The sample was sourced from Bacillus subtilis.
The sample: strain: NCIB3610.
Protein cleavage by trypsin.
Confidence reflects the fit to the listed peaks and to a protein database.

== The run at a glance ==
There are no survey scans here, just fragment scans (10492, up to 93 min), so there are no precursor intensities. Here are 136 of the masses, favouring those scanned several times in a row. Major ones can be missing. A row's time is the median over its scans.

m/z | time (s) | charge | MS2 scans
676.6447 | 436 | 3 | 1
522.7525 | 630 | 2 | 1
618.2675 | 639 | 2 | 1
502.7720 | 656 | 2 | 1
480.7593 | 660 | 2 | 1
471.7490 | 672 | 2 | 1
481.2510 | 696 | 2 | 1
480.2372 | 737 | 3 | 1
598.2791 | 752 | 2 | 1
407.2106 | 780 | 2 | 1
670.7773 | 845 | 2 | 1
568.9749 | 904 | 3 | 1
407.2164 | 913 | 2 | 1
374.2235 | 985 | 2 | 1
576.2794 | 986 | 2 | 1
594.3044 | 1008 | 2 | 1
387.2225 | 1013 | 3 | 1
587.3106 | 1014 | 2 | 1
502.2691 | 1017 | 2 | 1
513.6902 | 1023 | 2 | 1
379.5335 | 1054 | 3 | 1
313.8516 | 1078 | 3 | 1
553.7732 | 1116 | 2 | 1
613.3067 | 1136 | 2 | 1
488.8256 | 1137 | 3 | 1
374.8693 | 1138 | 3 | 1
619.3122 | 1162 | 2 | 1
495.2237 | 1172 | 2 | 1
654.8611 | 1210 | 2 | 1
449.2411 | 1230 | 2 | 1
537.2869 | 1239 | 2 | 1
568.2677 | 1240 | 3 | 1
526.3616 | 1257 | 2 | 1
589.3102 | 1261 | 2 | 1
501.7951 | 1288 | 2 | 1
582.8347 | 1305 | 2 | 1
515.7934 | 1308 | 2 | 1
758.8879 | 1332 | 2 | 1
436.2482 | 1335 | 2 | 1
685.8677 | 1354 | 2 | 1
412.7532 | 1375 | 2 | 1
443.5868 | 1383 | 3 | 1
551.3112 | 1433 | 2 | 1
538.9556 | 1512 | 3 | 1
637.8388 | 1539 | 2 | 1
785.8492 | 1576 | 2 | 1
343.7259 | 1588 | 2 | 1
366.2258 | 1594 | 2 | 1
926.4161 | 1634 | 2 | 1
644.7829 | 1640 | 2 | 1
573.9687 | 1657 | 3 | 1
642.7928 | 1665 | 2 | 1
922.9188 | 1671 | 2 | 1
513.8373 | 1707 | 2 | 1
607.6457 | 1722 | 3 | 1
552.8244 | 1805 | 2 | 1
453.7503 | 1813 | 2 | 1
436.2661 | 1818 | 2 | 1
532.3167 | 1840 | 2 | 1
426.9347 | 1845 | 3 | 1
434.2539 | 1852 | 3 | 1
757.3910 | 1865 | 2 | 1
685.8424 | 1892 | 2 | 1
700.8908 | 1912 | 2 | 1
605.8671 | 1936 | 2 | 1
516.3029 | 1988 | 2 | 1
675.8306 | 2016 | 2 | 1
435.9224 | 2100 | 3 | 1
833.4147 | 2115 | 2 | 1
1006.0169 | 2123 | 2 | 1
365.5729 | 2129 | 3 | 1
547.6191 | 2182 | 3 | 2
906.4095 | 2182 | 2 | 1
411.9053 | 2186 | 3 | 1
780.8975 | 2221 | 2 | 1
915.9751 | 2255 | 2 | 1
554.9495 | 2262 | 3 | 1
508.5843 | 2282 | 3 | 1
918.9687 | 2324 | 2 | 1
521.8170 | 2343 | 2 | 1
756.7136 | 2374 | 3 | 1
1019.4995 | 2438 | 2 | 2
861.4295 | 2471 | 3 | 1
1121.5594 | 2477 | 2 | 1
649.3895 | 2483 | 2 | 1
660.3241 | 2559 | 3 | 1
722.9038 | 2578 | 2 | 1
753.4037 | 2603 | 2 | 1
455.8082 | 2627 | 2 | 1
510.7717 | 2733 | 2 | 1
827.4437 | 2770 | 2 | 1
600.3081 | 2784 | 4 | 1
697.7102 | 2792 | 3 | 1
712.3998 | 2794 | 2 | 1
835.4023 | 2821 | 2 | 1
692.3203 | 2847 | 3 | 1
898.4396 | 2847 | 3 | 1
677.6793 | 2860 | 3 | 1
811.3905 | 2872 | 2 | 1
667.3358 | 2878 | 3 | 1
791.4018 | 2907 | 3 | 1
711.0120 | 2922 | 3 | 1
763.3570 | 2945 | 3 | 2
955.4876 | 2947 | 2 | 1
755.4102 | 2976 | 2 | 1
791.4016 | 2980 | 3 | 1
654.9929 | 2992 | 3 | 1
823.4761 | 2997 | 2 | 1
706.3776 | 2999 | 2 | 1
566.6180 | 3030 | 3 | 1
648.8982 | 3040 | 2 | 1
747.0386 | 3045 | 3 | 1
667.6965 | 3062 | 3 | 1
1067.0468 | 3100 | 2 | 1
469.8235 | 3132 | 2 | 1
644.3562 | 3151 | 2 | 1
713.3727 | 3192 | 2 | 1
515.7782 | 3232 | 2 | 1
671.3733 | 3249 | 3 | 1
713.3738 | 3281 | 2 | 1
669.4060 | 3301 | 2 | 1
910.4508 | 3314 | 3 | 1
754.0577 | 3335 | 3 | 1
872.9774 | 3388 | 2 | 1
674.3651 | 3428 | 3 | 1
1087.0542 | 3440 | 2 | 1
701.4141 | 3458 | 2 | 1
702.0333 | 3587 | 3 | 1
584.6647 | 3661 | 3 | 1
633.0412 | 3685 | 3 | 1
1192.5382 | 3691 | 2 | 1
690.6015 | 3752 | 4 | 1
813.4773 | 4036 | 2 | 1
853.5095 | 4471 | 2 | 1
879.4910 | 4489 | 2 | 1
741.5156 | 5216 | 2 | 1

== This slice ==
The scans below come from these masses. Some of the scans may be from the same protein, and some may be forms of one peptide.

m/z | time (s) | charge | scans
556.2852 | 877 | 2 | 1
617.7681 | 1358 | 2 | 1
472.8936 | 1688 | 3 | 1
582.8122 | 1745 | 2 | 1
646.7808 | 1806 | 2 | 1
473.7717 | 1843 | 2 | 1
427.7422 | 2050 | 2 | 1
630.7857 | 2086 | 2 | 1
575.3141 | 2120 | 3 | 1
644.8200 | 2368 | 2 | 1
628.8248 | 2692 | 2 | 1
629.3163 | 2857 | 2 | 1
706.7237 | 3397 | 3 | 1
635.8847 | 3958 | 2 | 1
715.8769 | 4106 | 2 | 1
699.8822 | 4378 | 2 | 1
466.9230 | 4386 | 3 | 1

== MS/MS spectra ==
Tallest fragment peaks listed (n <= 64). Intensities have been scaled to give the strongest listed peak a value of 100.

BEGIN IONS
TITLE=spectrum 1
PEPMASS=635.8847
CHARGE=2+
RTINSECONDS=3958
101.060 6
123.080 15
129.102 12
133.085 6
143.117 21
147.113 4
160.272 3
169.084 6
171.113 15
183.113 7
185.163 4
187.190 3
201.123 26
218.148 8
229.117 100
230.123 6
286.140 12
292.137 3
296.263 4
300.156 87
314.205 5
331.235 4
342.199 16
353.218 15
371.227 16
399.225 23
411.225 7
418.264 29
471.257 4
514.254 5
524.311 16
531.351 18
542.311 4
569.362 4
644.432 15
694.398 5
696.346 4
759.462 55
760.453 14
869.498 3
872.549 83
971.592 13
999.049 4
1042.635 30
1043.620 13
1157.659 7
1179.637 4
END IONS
Likeliest peptide: LDAVLDILSIAK
Confidence: tentative
Alternative assignments: LDAVLDIISIAK (tentative)
Mass alone cannot separate the I and L versions.
Fragment assignments for the leading candidate: 129.102 is y1-H2O+ | 143.117 is AV-CO internal | 147.113 is y1+ | 171.113 is AV internal | 201.123 is a2+ | 218.148 is y2+ | 229.117 is b2+ | 286.140 is DAV internal | 300.156 is b3+ | 314.205 is y3-NH3+ | 331.235 is y3+ | 371.227 is y7-H2O++ | 399.225 is b4+ | 418.264 is y4+ | 531.351 is y5+ | 644.432 is y6+ | 759.462 is y7+ | 872.549 is y8+ | 1042.635 is y10+ | 1157.659 is y11+

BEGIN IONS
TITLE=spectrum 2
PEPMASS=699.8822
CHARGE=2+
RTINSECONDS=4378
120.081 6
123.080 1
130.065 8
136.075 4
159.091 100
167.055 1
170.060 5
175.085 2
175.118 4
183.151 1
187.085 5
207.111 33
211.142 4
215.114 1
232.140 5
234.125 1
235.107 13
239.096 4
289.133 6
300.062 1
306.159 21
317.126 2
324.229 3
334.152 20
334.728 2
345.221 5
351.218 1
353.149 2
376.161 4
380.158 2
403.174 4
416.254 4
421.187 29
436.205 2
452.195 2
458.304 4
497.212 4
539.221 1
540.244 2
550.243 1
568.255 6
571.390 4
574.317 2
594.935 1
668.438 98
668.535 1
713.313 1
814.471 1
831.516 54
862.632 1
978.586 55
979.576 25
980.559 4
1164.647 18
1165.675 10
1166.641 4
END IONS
Likeliest peptide: SFWFYPIILGR
Confidence: confident
Fragment assignments: 120.081 is immonium F | 136.075 is immonium Y | 159.091 is immonium W | 175.118 is y1+ | 183.151 is PI-CO internal | 207.111 is a2+ | 211.142 is PI internal | 215.114 is y2-NH3+ | 232.140 is y2+ | 235.107 is b2+ | 306.159 is FW-CO internal | 324.229 is PII internal | 334.152 is FW internal | 334.728 is y6++ | 345.221 is y3+ | 403.174 is b3-H2O+ | 416.254 is y7++ | 421.187 is b3+ | 458.304 is y4+ | 550.243 is b4-H2O+ | 568.255 is b4+ | 571.390 is y5+ | 574.317 is y9-NH3++ | 668.438 is y6+ | 713.313 is b5-H2O+ | 814.471 is y7-NH3+ | 831.516 is y7+ | 978.586 is y8+ | 1164.647 is y9+

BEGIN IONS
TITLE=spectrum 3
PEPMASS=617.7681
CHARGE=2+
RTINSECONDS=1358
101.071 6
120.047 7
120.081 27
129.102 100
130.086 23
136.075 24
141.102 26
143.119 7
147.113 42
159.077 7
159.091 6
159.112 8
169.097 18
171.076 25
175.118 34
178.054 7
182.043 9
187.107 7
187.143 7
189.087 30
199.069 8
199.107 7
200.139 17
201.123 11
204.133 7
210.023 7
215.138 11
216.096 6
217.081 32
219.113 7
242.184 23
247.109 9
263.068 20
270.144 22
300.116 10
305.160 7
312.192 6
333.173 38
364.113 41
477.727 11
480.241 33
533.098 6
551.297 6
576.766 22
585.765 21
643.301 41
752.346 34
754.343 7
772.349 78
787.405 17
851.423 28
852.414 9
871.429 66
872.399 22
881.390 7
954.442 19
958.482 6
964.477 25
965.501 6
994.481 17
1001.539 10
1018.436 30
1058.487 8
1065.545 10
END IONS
Likeliest peptide: TDM[+15.9949]VEYFGEK
Confidence: confident
Fragment assignments: 120.081 is immonium F | 129.102 is y1-H2O+ | 130.086 is y1-NH3+ | 136.075 is immonium Y | 147.113 is y1+ | 189.087 is a2+ | 199.069 is b2-H2O+ | 217.081 is b2+ | 219.113 is M[+15.9949]V-CO internal | 247.109 is M[+15.9949]V internal | 263.068 is DM[+15.9949] internal | 300.116 is b3-CH4SO+ | 333.173 is y3+ | 364.113 is b3+ | 480.241 is y4+ | 585.765 is parent-CH4SO++ | 643.301 is y5+ | 754.343 is y6-H2O+ | 772.349 is y6+ | 871.429 is y7+ | 954.442 is y8-CH4SO+ | 1018.436 is y8+

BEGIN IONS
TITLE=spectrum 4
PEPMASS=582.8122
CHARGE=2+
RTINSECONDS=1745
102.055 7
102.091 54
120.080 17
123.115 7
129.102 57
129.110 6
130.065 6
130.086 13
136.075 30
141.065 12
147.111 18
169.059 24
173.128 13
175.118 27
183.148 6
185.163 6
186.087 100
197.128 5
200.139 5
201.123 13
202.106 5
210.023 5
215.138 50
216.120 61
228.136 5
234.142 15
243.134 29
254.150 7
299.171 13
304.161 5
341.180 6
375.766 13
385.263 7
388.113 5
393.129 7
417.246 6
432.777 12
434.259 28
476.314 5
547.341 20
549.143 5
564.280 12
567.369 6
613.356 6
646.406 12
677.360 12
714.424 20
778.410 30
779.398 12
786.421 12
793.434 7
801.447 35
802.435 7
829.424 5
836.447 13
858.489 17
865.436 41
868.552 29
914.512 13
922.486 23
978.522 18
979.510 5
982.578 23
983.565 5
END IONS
Likeliest peptide: LEEM[+15.9949]VLSISK
Confidence: confident
Fragment assignments: 102.055 is immonium E | 129.102 is y1-H2O+ | 130.086 is y1-NH3+ | 147.111 is y1+ | 215.138 is a2+ | 234.142 is y2+ | 243.134 is b2+ | 434.259 is y4+ | 547.341 is y5+ | 646.406 is y6+ | 793.434 is y7+ | 858.489 is y8-CH4SO+ | 922.486 is y8+
Another precursor seems to contribute: ANLSTLM[+15.9949]IER (2+), giving 175.118 is y1+ | 186.087 is b2+ | 304.161 is y2+ | 564.280 is y4+ | 677.360 is y5+ | 778.410 is y6+ | 865.436 is y7+ | 978.522 is y8+

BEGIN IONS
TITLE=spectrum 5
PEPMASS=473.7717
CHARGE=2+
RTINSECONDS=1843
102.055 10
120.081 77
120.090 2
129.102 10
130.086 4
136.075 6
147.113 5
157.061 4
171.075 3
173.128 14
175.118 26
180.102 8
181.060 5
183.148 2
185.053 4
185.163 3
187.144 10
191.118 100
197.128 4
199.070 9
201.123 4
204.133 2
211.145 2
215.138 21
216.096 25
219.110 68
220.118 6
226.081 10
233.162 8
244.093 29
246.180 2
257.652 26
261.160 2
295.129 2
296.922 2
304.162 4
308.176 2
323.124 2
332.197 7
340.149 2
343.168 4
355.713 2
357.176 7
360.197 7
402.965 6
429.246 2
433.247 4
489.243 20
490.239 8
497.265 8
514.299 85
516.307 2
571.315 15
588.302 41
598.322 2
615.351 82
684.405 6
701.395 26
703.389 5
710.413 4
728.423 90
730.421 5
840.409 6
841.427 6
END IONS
Likeliest peptide: AFITPIER
Confidence: confident
Fragment assignments: 102.055 is immonium E | 120.081 is immonium F | 175.118 is y1+ | 183.148 is PI-CO internal | 187.144 is IT-CO internal | 191.118 is a2+ | 197.128 is IT-H2O internal | 211.145 is PI internal | 215.138 is IT internal | 219.110 is b2+ | 257.652 is y4++ | 261.160 is FI internal | 304.162 is y2+ | 308.176 is y5++ | 332.197 is b3+ | 355.713 is y6-H2O++ | 429.246 is y7-H2O++ | 433.247 is b4+ | 497.265 is y4-NH3+ | 514.299 is y4+ | 598.322 is y5-NH3+ | 615.351 is y5+ | 710.413 is y6-H2O+ | 728.423 is y6+

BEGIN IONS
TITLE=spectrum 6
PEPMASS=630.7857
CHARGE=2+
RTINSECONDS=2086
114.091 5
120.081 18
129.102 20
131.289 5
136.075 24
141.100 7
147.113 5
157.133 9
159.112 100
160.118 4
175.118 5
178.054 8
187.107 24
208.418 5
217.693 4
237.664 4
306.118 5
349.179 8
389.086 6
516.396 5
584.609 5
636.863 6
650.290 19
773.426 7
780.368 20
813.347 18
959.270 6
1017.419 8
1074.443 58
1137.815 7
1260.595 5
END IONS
Likeliest peptide: SVGGFYWDSSR
Confidence: confident
Fragment assignments: 120.081 is immonium F | 136.075 is immonium Y | 159.112 is a2+ | 175.118 is y1+ | 187.107 is b2+ | 349.179 is y3+ | 650.290 is y5+ | 813.347 is y6+ | 1017.419 is y8+ | 1074.443 is y9+

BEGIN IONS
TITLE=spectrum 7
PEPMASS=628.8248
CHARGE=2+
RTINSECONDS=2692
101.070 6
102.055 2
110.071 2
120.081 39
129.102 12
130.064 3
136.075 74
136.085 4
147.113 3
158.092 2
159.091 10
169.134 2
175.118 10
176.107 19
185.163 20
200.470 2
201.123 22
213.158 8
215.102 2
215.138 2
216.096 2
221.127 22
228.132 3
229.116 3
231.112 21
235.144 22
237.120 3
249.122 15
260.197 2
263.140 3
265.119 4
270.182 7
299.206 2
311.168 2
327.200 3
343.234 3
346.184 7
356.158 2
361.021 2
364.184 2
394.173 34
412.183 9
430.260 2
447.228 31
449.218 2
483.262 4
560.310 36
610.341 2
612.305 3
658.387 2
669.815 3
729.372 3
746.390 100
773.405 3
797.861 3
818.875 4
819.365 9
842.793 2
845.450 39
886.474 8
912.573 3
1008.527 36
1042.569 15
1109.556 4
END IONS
Likeliest peptide: FTYVWLTNGR
Confidence: confident
Fragment assignments: 120.081 is immonium F | 136.075 is immonium Y | 158.092 is y1-NH3+ | 159.091 is immonium W | 175.118 is y1+ | 215.138 is LT internal | 216.096 is TN internal | 221.127 is a2+ | 231.112 is b2-H2O+ | 249.122 is b2+ | 346.184 is y3+ | 364.184 is TYV internal | 394.173 is b3-H2O+ | 412.183 is b3+ | 447.228 is y4+ | 449.218 is YVW internal | 560.310 is y5+ | 729.372 is y6-NH3+ | 746.390 is y6+ | 845.450 is y7+ | 1008.527 is y8+ | 1109.556 is y9+

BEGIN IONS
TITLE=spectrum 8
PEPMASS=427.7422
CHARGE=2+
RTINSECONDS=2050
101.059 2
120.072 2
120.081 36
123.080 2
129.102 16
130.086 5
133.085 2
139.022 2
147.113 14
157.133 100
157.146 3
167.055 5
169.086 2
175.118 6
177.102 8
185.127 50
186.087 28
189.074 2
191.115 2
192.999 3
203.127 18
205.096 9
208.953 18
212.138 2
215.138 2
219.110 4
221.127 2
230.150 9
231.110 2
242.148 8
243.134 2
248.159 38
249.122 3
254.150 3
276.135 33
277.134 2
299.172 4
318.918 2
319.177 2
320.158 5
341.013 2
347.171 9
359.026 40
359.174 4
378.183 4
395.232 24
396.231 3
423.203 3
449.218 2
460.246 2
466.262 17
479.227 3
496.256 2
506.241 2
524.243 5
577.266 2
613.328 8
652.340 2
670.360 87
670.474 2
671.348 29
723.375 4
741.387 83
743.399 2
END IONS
Likeliest peptide: LAGFAFTK
Confidence: confident
Fragment assignments: 120.081 is immonium F | 129.102 is y1-H2O+ | 130.086 is y1-NH3+ | 147.113 is y1+ | 157.133 is a2+ | 177.102 is GF-CO internal | 185.127 is b2+ | 191.115 is FA-CO internal | 205.096 is GF internal | 219.110 is FA internal | 221.127 is FT-CO internal | 230.150 is y2-H2O+ | 231.110 is FT-H2O internal | 242.148 is b3+ | 248.159 is y2+ | 249.122 is FT internal | 276.135 is AGF internal | 320.158 is AFT internal | 347.171 is AGFA internal | 395.232 is y3+ | 423.203 is GFAF internal | 460.246 is b5+ | 466.262 is y4+ | 613.328 is y5+ | 652.340 is y6-H2O+ | 670.360 is y6+ | 723.375 is y7-H2O+ | 741.387 is y7+

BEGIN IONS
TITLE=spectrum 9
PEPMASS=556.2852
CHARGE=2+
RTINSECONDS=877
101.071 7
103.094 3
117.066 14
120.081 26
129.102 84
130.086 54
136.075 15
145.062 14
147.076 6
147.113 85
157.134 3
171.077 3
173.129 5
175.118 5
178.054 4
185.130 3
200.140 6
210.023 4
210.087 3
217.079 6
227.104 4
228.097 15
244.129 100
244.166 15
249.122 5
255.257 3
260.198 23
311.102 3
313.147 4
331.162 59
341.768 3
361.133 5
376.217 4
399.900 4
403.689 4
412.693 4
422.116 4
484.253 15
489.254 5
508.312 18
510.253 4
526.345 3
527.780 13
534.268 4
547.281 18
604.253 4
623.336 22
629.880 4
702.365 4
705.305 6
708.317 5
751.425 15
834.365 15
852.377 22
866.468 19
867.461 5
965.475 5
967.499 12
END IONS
Likeliest peptide: GSTDKDTFLK
Confidence: confident
Fragment assignments: 117.066 is a2+ | 120.081 is immonium F | 129.102 is y1-H2O+ | 130.086 is y1-NH3+ | 145.062 is b2+ | 147.113 is y1+ | 228.097 is b3-H2O+ | 244.129 is DK internal | 249.122 is TF internal | 260.198 is y2+ | 361.133 is b4+ | 376.217 is y6++ | 484.253 is y8++ | 508.312 is y4+ | 527.780 is y9++ | 547.281 is parent-H2O++ | 604.253 is b6+ | 623.336 is y5+ | 705.305 is b7+ | 751.425 is y6+ | 834.365 is b8-H2O+ | 852.377 is b8+ | 866.468 is y7+ | 965.475 is b9+ | 967.499 is y8+

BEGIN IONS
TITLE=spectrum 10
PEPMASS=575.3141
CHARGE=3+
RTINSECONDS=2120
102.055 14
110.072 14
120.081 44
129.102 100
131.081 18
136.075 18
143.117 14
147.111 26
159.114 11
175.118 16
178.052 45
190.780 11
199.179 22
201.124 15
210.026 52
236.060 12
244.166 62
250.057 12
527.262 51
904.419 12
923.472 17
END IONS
Likeliest peptide: unassigned

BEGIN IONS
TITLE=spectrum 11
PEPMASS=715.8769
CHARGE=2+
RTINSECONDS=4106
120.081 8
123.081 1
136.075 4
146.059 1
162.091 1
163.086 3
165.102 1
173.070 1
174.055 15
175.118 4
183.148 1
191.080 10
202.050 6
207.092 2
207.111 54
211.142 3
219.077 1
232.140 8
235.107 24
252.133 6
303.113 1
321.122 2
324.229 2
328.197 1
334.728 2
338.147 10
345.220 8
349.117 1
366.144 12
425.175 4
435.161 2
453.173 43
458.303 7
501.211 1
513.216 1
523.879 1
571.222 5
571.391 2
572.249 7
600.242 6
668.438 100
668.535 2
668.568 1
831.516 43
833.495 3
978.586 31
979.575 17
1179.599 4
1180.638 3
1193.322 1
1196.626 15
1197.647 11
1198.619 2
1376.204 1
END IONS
Relative to scan 2, the neutral mass is about 31.99 Da heavier. The peaks in common include that scan's y2+, y3+, y4+, y5+, y6+, y6++, y7+ and y8+. Moved by the same mass: scan 2's b3+ to 453.173, b4+ to 600.242, y9+ to 1196.626.
Likeliest peptide: SFW[+31.9898]FYPIILGR
Confidence: fairly confident
Fragment assignments: 120.081 is immonium F | 136.075 is immonium Y | 175.118 is y1+ | 183.148 is PI-CO internal | 207.111 is a2+ | 211.142 is PI internal | 232.140 is y2+ | 235.107 is b2+ | 324.229 is PII internal | 328.197 is y3-NH3+ | 334.728 is y6++ | 338.147 is FW[+31.9898]-CO internal | 345.220 is y3+ | 366.144 is FW[+31.9898] internal | 425.175 is a3+ | 435.161 is b3-H2O+ | 453.173 is b3+ | 458.303 is y4+ | 571.391 is y5+ | 572.249 is a4+ | 600.242 is b4+ | 668.438 is y6+ | 831.516 is y7+ | 978.586 is y8+ | 1179.599 is y9-NH3+ | 1196.626 is y9+

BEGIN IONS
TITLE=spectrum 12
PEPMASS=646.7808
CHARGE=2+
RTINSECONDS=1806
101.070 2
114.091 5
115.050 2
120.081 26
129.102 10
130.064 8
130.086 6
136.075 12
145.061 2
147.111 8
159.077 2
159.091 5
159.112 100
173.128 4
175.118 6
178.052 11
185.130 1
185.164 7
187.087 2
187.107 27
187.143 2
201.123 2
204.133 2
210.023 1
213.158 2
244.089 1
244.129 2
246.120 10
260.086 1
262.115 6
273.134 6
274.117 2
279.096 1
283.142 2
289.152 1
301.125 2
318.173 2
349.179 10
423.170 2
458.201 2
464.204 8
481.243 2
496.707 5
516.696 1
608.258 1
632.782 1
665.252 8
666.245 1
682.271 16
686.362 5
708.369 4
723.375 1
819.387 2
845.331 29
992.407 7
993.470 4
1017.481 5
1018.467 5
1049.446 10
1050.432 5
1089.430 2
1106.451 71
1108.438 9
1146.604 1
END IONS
Relative to scan 6, this peptide measures about 31.99 Da heavier. Shared peaks include scan 6's b2+, y1+ and y3+. Shifted by that mass: that scan's y5+ to 682.271, y6+ to 845.331, y9+ to 1106.451.
Likeliest peptide: SVGGFYW[+31.9898]DSSR
Confidence: fairly confident
Fragment assignments: 115.050 is GG internal | 120.081 is immonium F | 136.075 is immonium Y | 159.091 is immonium W | 159.112 is a2+ | 175.118 is y1+ | 187.107 is b2+ | 244.129 is b3+ | 262.115 is GGF internal | 283.142 is b4-H2O+ | 349.179 is y3+ | 423.170 is y6++ | 464.204 is y4+ | 496.707 is y7++ | 516.696 is y8-NH3++ | 665.252 is y5-NH3+ | 682.271 is y5+ | 845.331 is y6+ | 992.407 is y7+ | 1049.446 is y8+ | 1089.430 is y9-NH3+ | 1106.451 is y9+

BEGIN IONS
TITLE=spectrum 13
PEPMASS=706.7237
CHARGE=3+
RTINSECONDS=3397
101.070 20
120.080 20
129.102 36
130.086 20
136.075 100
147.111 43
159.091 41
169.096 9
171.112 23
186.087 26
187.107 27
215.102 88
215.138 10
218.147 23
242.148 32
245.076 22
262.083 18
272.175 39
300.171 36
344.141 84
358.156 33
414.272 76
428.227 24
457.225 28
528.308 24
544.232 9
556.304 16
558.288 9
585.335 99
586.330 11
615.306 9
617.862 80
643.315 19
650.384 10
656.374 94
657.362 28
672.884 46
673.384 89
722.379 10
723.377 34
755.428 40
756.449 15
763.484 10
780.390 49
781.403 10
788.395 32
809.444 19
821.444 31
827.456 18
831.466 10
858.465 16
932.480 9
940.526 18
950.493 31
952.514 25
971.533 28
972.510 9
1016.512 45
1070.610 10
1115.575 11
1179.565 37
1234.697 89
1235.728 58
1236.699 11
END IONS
Likeliest peptide: VDELWIQPSSSLLHVPVAK
Confidence: confident
Fragment assignments: 101.070 is immonium Q | 129.102 is y1-H2O+ | 130.086 is y1-NH3+ | 147.111 is y1+ | 159.091 is immonium W | 187.107 is a2+ | 215.102 is b2+ | 218.147 is y2+ | 344.141 is b3+ | 358.156 is DEL internal | 414.272 is y4+ | 428.227 is WIQ internal | 457.225 is b4+ | 615.306 is a5+ | 617.862 is y12++ | 643.315 is b5+ | 650.384 is y6+ | 672.884 is y13-H2O++ | 673.384 is y13-NH3++ | 763.484 is y7+ | 831.466 is y15++ | 952.514 is y17++ | 1234.697 is y12+

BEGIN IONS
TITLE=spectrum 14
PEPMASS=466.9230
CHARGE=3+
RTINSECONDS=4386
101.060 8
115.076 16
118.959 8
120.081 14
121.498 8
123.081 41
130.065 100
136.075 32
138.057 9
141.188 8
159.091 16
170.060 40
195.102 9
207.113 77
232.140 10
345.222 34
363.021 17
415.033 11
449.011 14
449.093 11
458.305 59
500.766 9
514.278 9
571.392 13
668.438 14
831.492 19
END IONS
The same neutral mass as scan 2, in a different charge state and at about the same time. Recurring here: scan 2's y2+, y3+, y4+, y5+ and y6+.
Likeliest peptide: SFWFYPIILGR
Confidence: confident
Fragment assignments: 120.081 is immonium F | 136.075 is immonium Y | 159.091 is immonium W | 207.113 is a2+ | 232.140 is y2+ | 345.222 is y3+ | 458.305 is y4+ | 571.392 is y5+ | 668.438 is y6+ | 831.492 is y7+

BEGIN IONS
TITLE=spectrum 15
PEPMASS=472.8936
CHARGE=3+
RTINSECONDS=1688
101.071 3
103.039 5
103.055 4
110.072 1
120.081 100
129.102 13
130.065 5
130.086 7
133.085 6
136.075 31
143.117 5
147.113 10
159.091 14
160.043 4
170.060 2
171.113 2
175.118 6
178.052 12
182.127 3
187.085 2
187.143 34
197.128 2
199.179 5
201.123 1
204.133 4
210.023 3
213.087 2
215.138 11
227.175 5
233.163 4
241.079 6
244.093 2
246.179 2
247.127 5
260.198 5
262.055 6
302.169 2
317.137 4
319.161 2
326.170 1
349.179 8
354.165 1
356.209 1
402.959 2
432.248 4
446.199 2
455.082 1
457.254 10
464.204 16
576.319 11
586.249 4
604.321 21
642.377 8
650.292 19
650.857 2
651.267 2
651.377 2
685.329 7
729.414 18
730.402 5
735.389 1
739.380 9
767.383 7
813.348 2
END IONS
Relative to scan 6, this peptide measures about 156.10 Da heavier. Recurring here: that scan's y1+, y3+, y5+ and y6+.
Likeliest peptide: RSVGGFYWDSSR
Confidence: confident
Fragment assignments: 120.081 is immonium F | 136.075 is immonium Y | 159.091 is immonium W | 175.118 is y1+ | 317.137 is y5-NH3++ | 349.179 is y3+ | 446.199 is y4-H2O+ | 457.254 is b5+ | 464.204 is y4+ | 604.321 is b6+ | 650.292 is y5+ | 767.383 is b7+ | 813.348 is y6+

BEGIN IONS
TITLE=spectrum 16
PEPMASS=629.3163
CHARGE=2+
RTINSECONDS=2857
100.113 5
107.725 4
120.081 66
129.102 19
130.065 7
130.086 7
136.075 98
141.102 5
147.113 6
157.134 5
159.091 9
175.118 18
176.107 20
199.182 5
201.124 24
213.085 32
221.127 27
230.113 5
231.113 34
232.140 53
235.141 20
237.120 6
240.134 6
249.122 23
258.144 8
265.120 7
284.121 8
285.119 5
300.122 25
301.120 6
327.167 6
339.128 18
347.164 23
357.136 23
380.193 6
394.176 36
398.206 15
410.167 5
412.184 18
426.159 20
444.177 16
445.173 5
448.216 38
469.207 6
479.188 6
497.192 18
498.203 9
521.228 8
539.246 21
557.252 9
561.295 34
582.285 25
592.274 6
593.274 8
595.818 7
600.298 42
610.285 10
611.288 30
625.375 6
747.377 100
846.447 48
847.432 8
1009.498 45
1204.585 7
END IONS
Compared with scan 7, the neutral mass is about 0.98 Da heavier. Shared peaks include scan 7's b2+, b3+ and y1+. Shifted by that mass: scan 7's y3+ to 347.164, y4+ to 448.216, y5+ to 561.295, y6+ to 747.377, y7+ to 846.447.
Likeliest peptide: FTYVWLTN[+0.9840]GR
Confidence: confident
Fragment assignments: 120.081 is immonium F | 136.075 is immonium Y | 159.091 is immonium W | 175.118 is y1+ | 221.127 is a2+ | 231.113 is b2-H2O+ | 232.140 is y2+ | 249.122 is b2+ | 347.164 is y3+ | 394.176 is b3-H2O+ | 412.184 is b3+ | 448.216 is y4+ | 561.295 is y5+ | 747.377 is y6+ | 846.447 is y7+ | 1009.498 is y8+

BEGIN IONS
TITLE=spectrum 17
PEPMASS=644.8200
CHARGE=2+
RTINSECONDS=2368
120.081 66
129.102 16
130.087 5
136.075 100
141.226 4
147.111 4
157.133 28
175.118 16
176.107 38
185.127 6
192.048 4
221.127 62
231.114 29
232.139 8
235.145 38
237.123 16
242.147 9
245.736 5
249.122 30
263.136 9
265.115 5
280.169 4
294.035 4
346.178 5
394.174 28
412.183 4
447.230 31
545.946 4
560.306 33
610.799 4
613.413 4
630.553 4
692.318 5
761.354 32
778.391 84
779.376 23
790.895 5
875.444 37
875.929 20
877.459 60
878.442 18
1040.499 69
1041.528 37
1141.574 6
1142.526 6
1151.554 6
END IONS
Compared with scan 7, the neutral mass is about 31.99 Da heavier. The peaks in common include scan 7's b2+, b3+, y1+, y3+, y4+ and y5+. Shifted by that mass: that scan's y6+ to 778.391, y7+ to 877.459, y8+ to 1040.499.
Likeliest peptide: FTYVW[+31.9898]LTNGR
Confidence: fairly confident
Fragment assignments: 120.081 is immonium F | 136.075 is immonium Y | 175.118 is y1+ | 221.127 is a2+ | 231.114 is b2-H2O+ | 232.139 is y2+ | 235.145 is YV-CO internal | 237.123 is TY-CO internal | 249.122 is b2+ | 263.136 is YV internal | 265.115 is TY internal | 346.178 is y3+ | 394.174 is b3-H2O+ | 412.183 is b3+ | 447.230 is y4+ | 560.306 is y5+ | 761.354 is y6-NH3+ | 778.391 is y6+ | 877.459 is y7+ | 1040.499 is y8+ | 1141.574 is y9+

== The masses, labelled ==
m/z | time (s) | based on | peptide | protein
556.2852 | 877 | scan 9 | GSTDKDTFLK | metE
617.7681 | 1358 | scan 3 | TDM[+15.9949]VEYFGEK | metE
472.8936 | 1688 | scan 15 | RSVGGFYWDSSR | Transporter (A0AAP1H8M8)
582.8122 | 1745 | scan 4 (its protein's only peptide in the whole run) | LEEM[+15.9949]VLSISK | yheB (rests on one peptide)
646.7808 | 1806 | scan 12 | SVGGFYW[+31.9898]DSSR | Transporter (A0AAP1H8M8)
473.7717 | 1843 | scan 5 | AFITPIER | ykaA
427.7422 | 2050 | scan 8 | LAGFAFTK | metE
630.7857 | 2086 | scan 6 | SVGGFYWDSSR | Transporter (A0AAP1H8M8)
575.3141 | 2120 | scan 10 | unlabelled | -
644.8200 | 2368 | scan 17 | FTYVW[+31.9898]LTNGR | Transporter (A0AAP1H8M8)
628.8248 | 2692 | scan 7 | FTYVWLTNGR | Transporter (A0AAP1H8M8)
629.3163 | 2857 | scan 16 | FTYVWLTN[+0.9840]GR | Transporter (A0AAP1H8M8)
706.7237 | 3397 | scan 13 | VDELWIQPSSSLLHVPVAK | metE
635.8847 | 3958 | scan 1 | LDAVLDILSIAK (I or L uncertain) | metE
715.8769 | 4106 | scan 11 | SFW[+31.9898]FYPIILGR | Transporter (A0AAP1H8M8)
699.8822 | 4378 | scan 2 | SFWFYPIILGR | Transporter (A0AAP1H8M8)
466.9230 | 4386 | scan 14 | SFWFYPIILGR | Transporter (A0AAP1H8M8)

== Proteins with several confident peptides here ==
- Scans 1, 3, 8, 9 and 13: 5 peptides of 5-methyltetrahydropteroyltriglutamate--homocysteine methyltransferase (metE, P80877). These scans cover residues 30-39, 303-333 and 492-509 of its 762 residues.
- Scans 2, 6, 7, 11, 12, 14, 15, 16 and 17: 4 peptides of Transporter (B4122_2914, A0AAP1H8M8). These scans cover residues 144-176 of its 196 residues.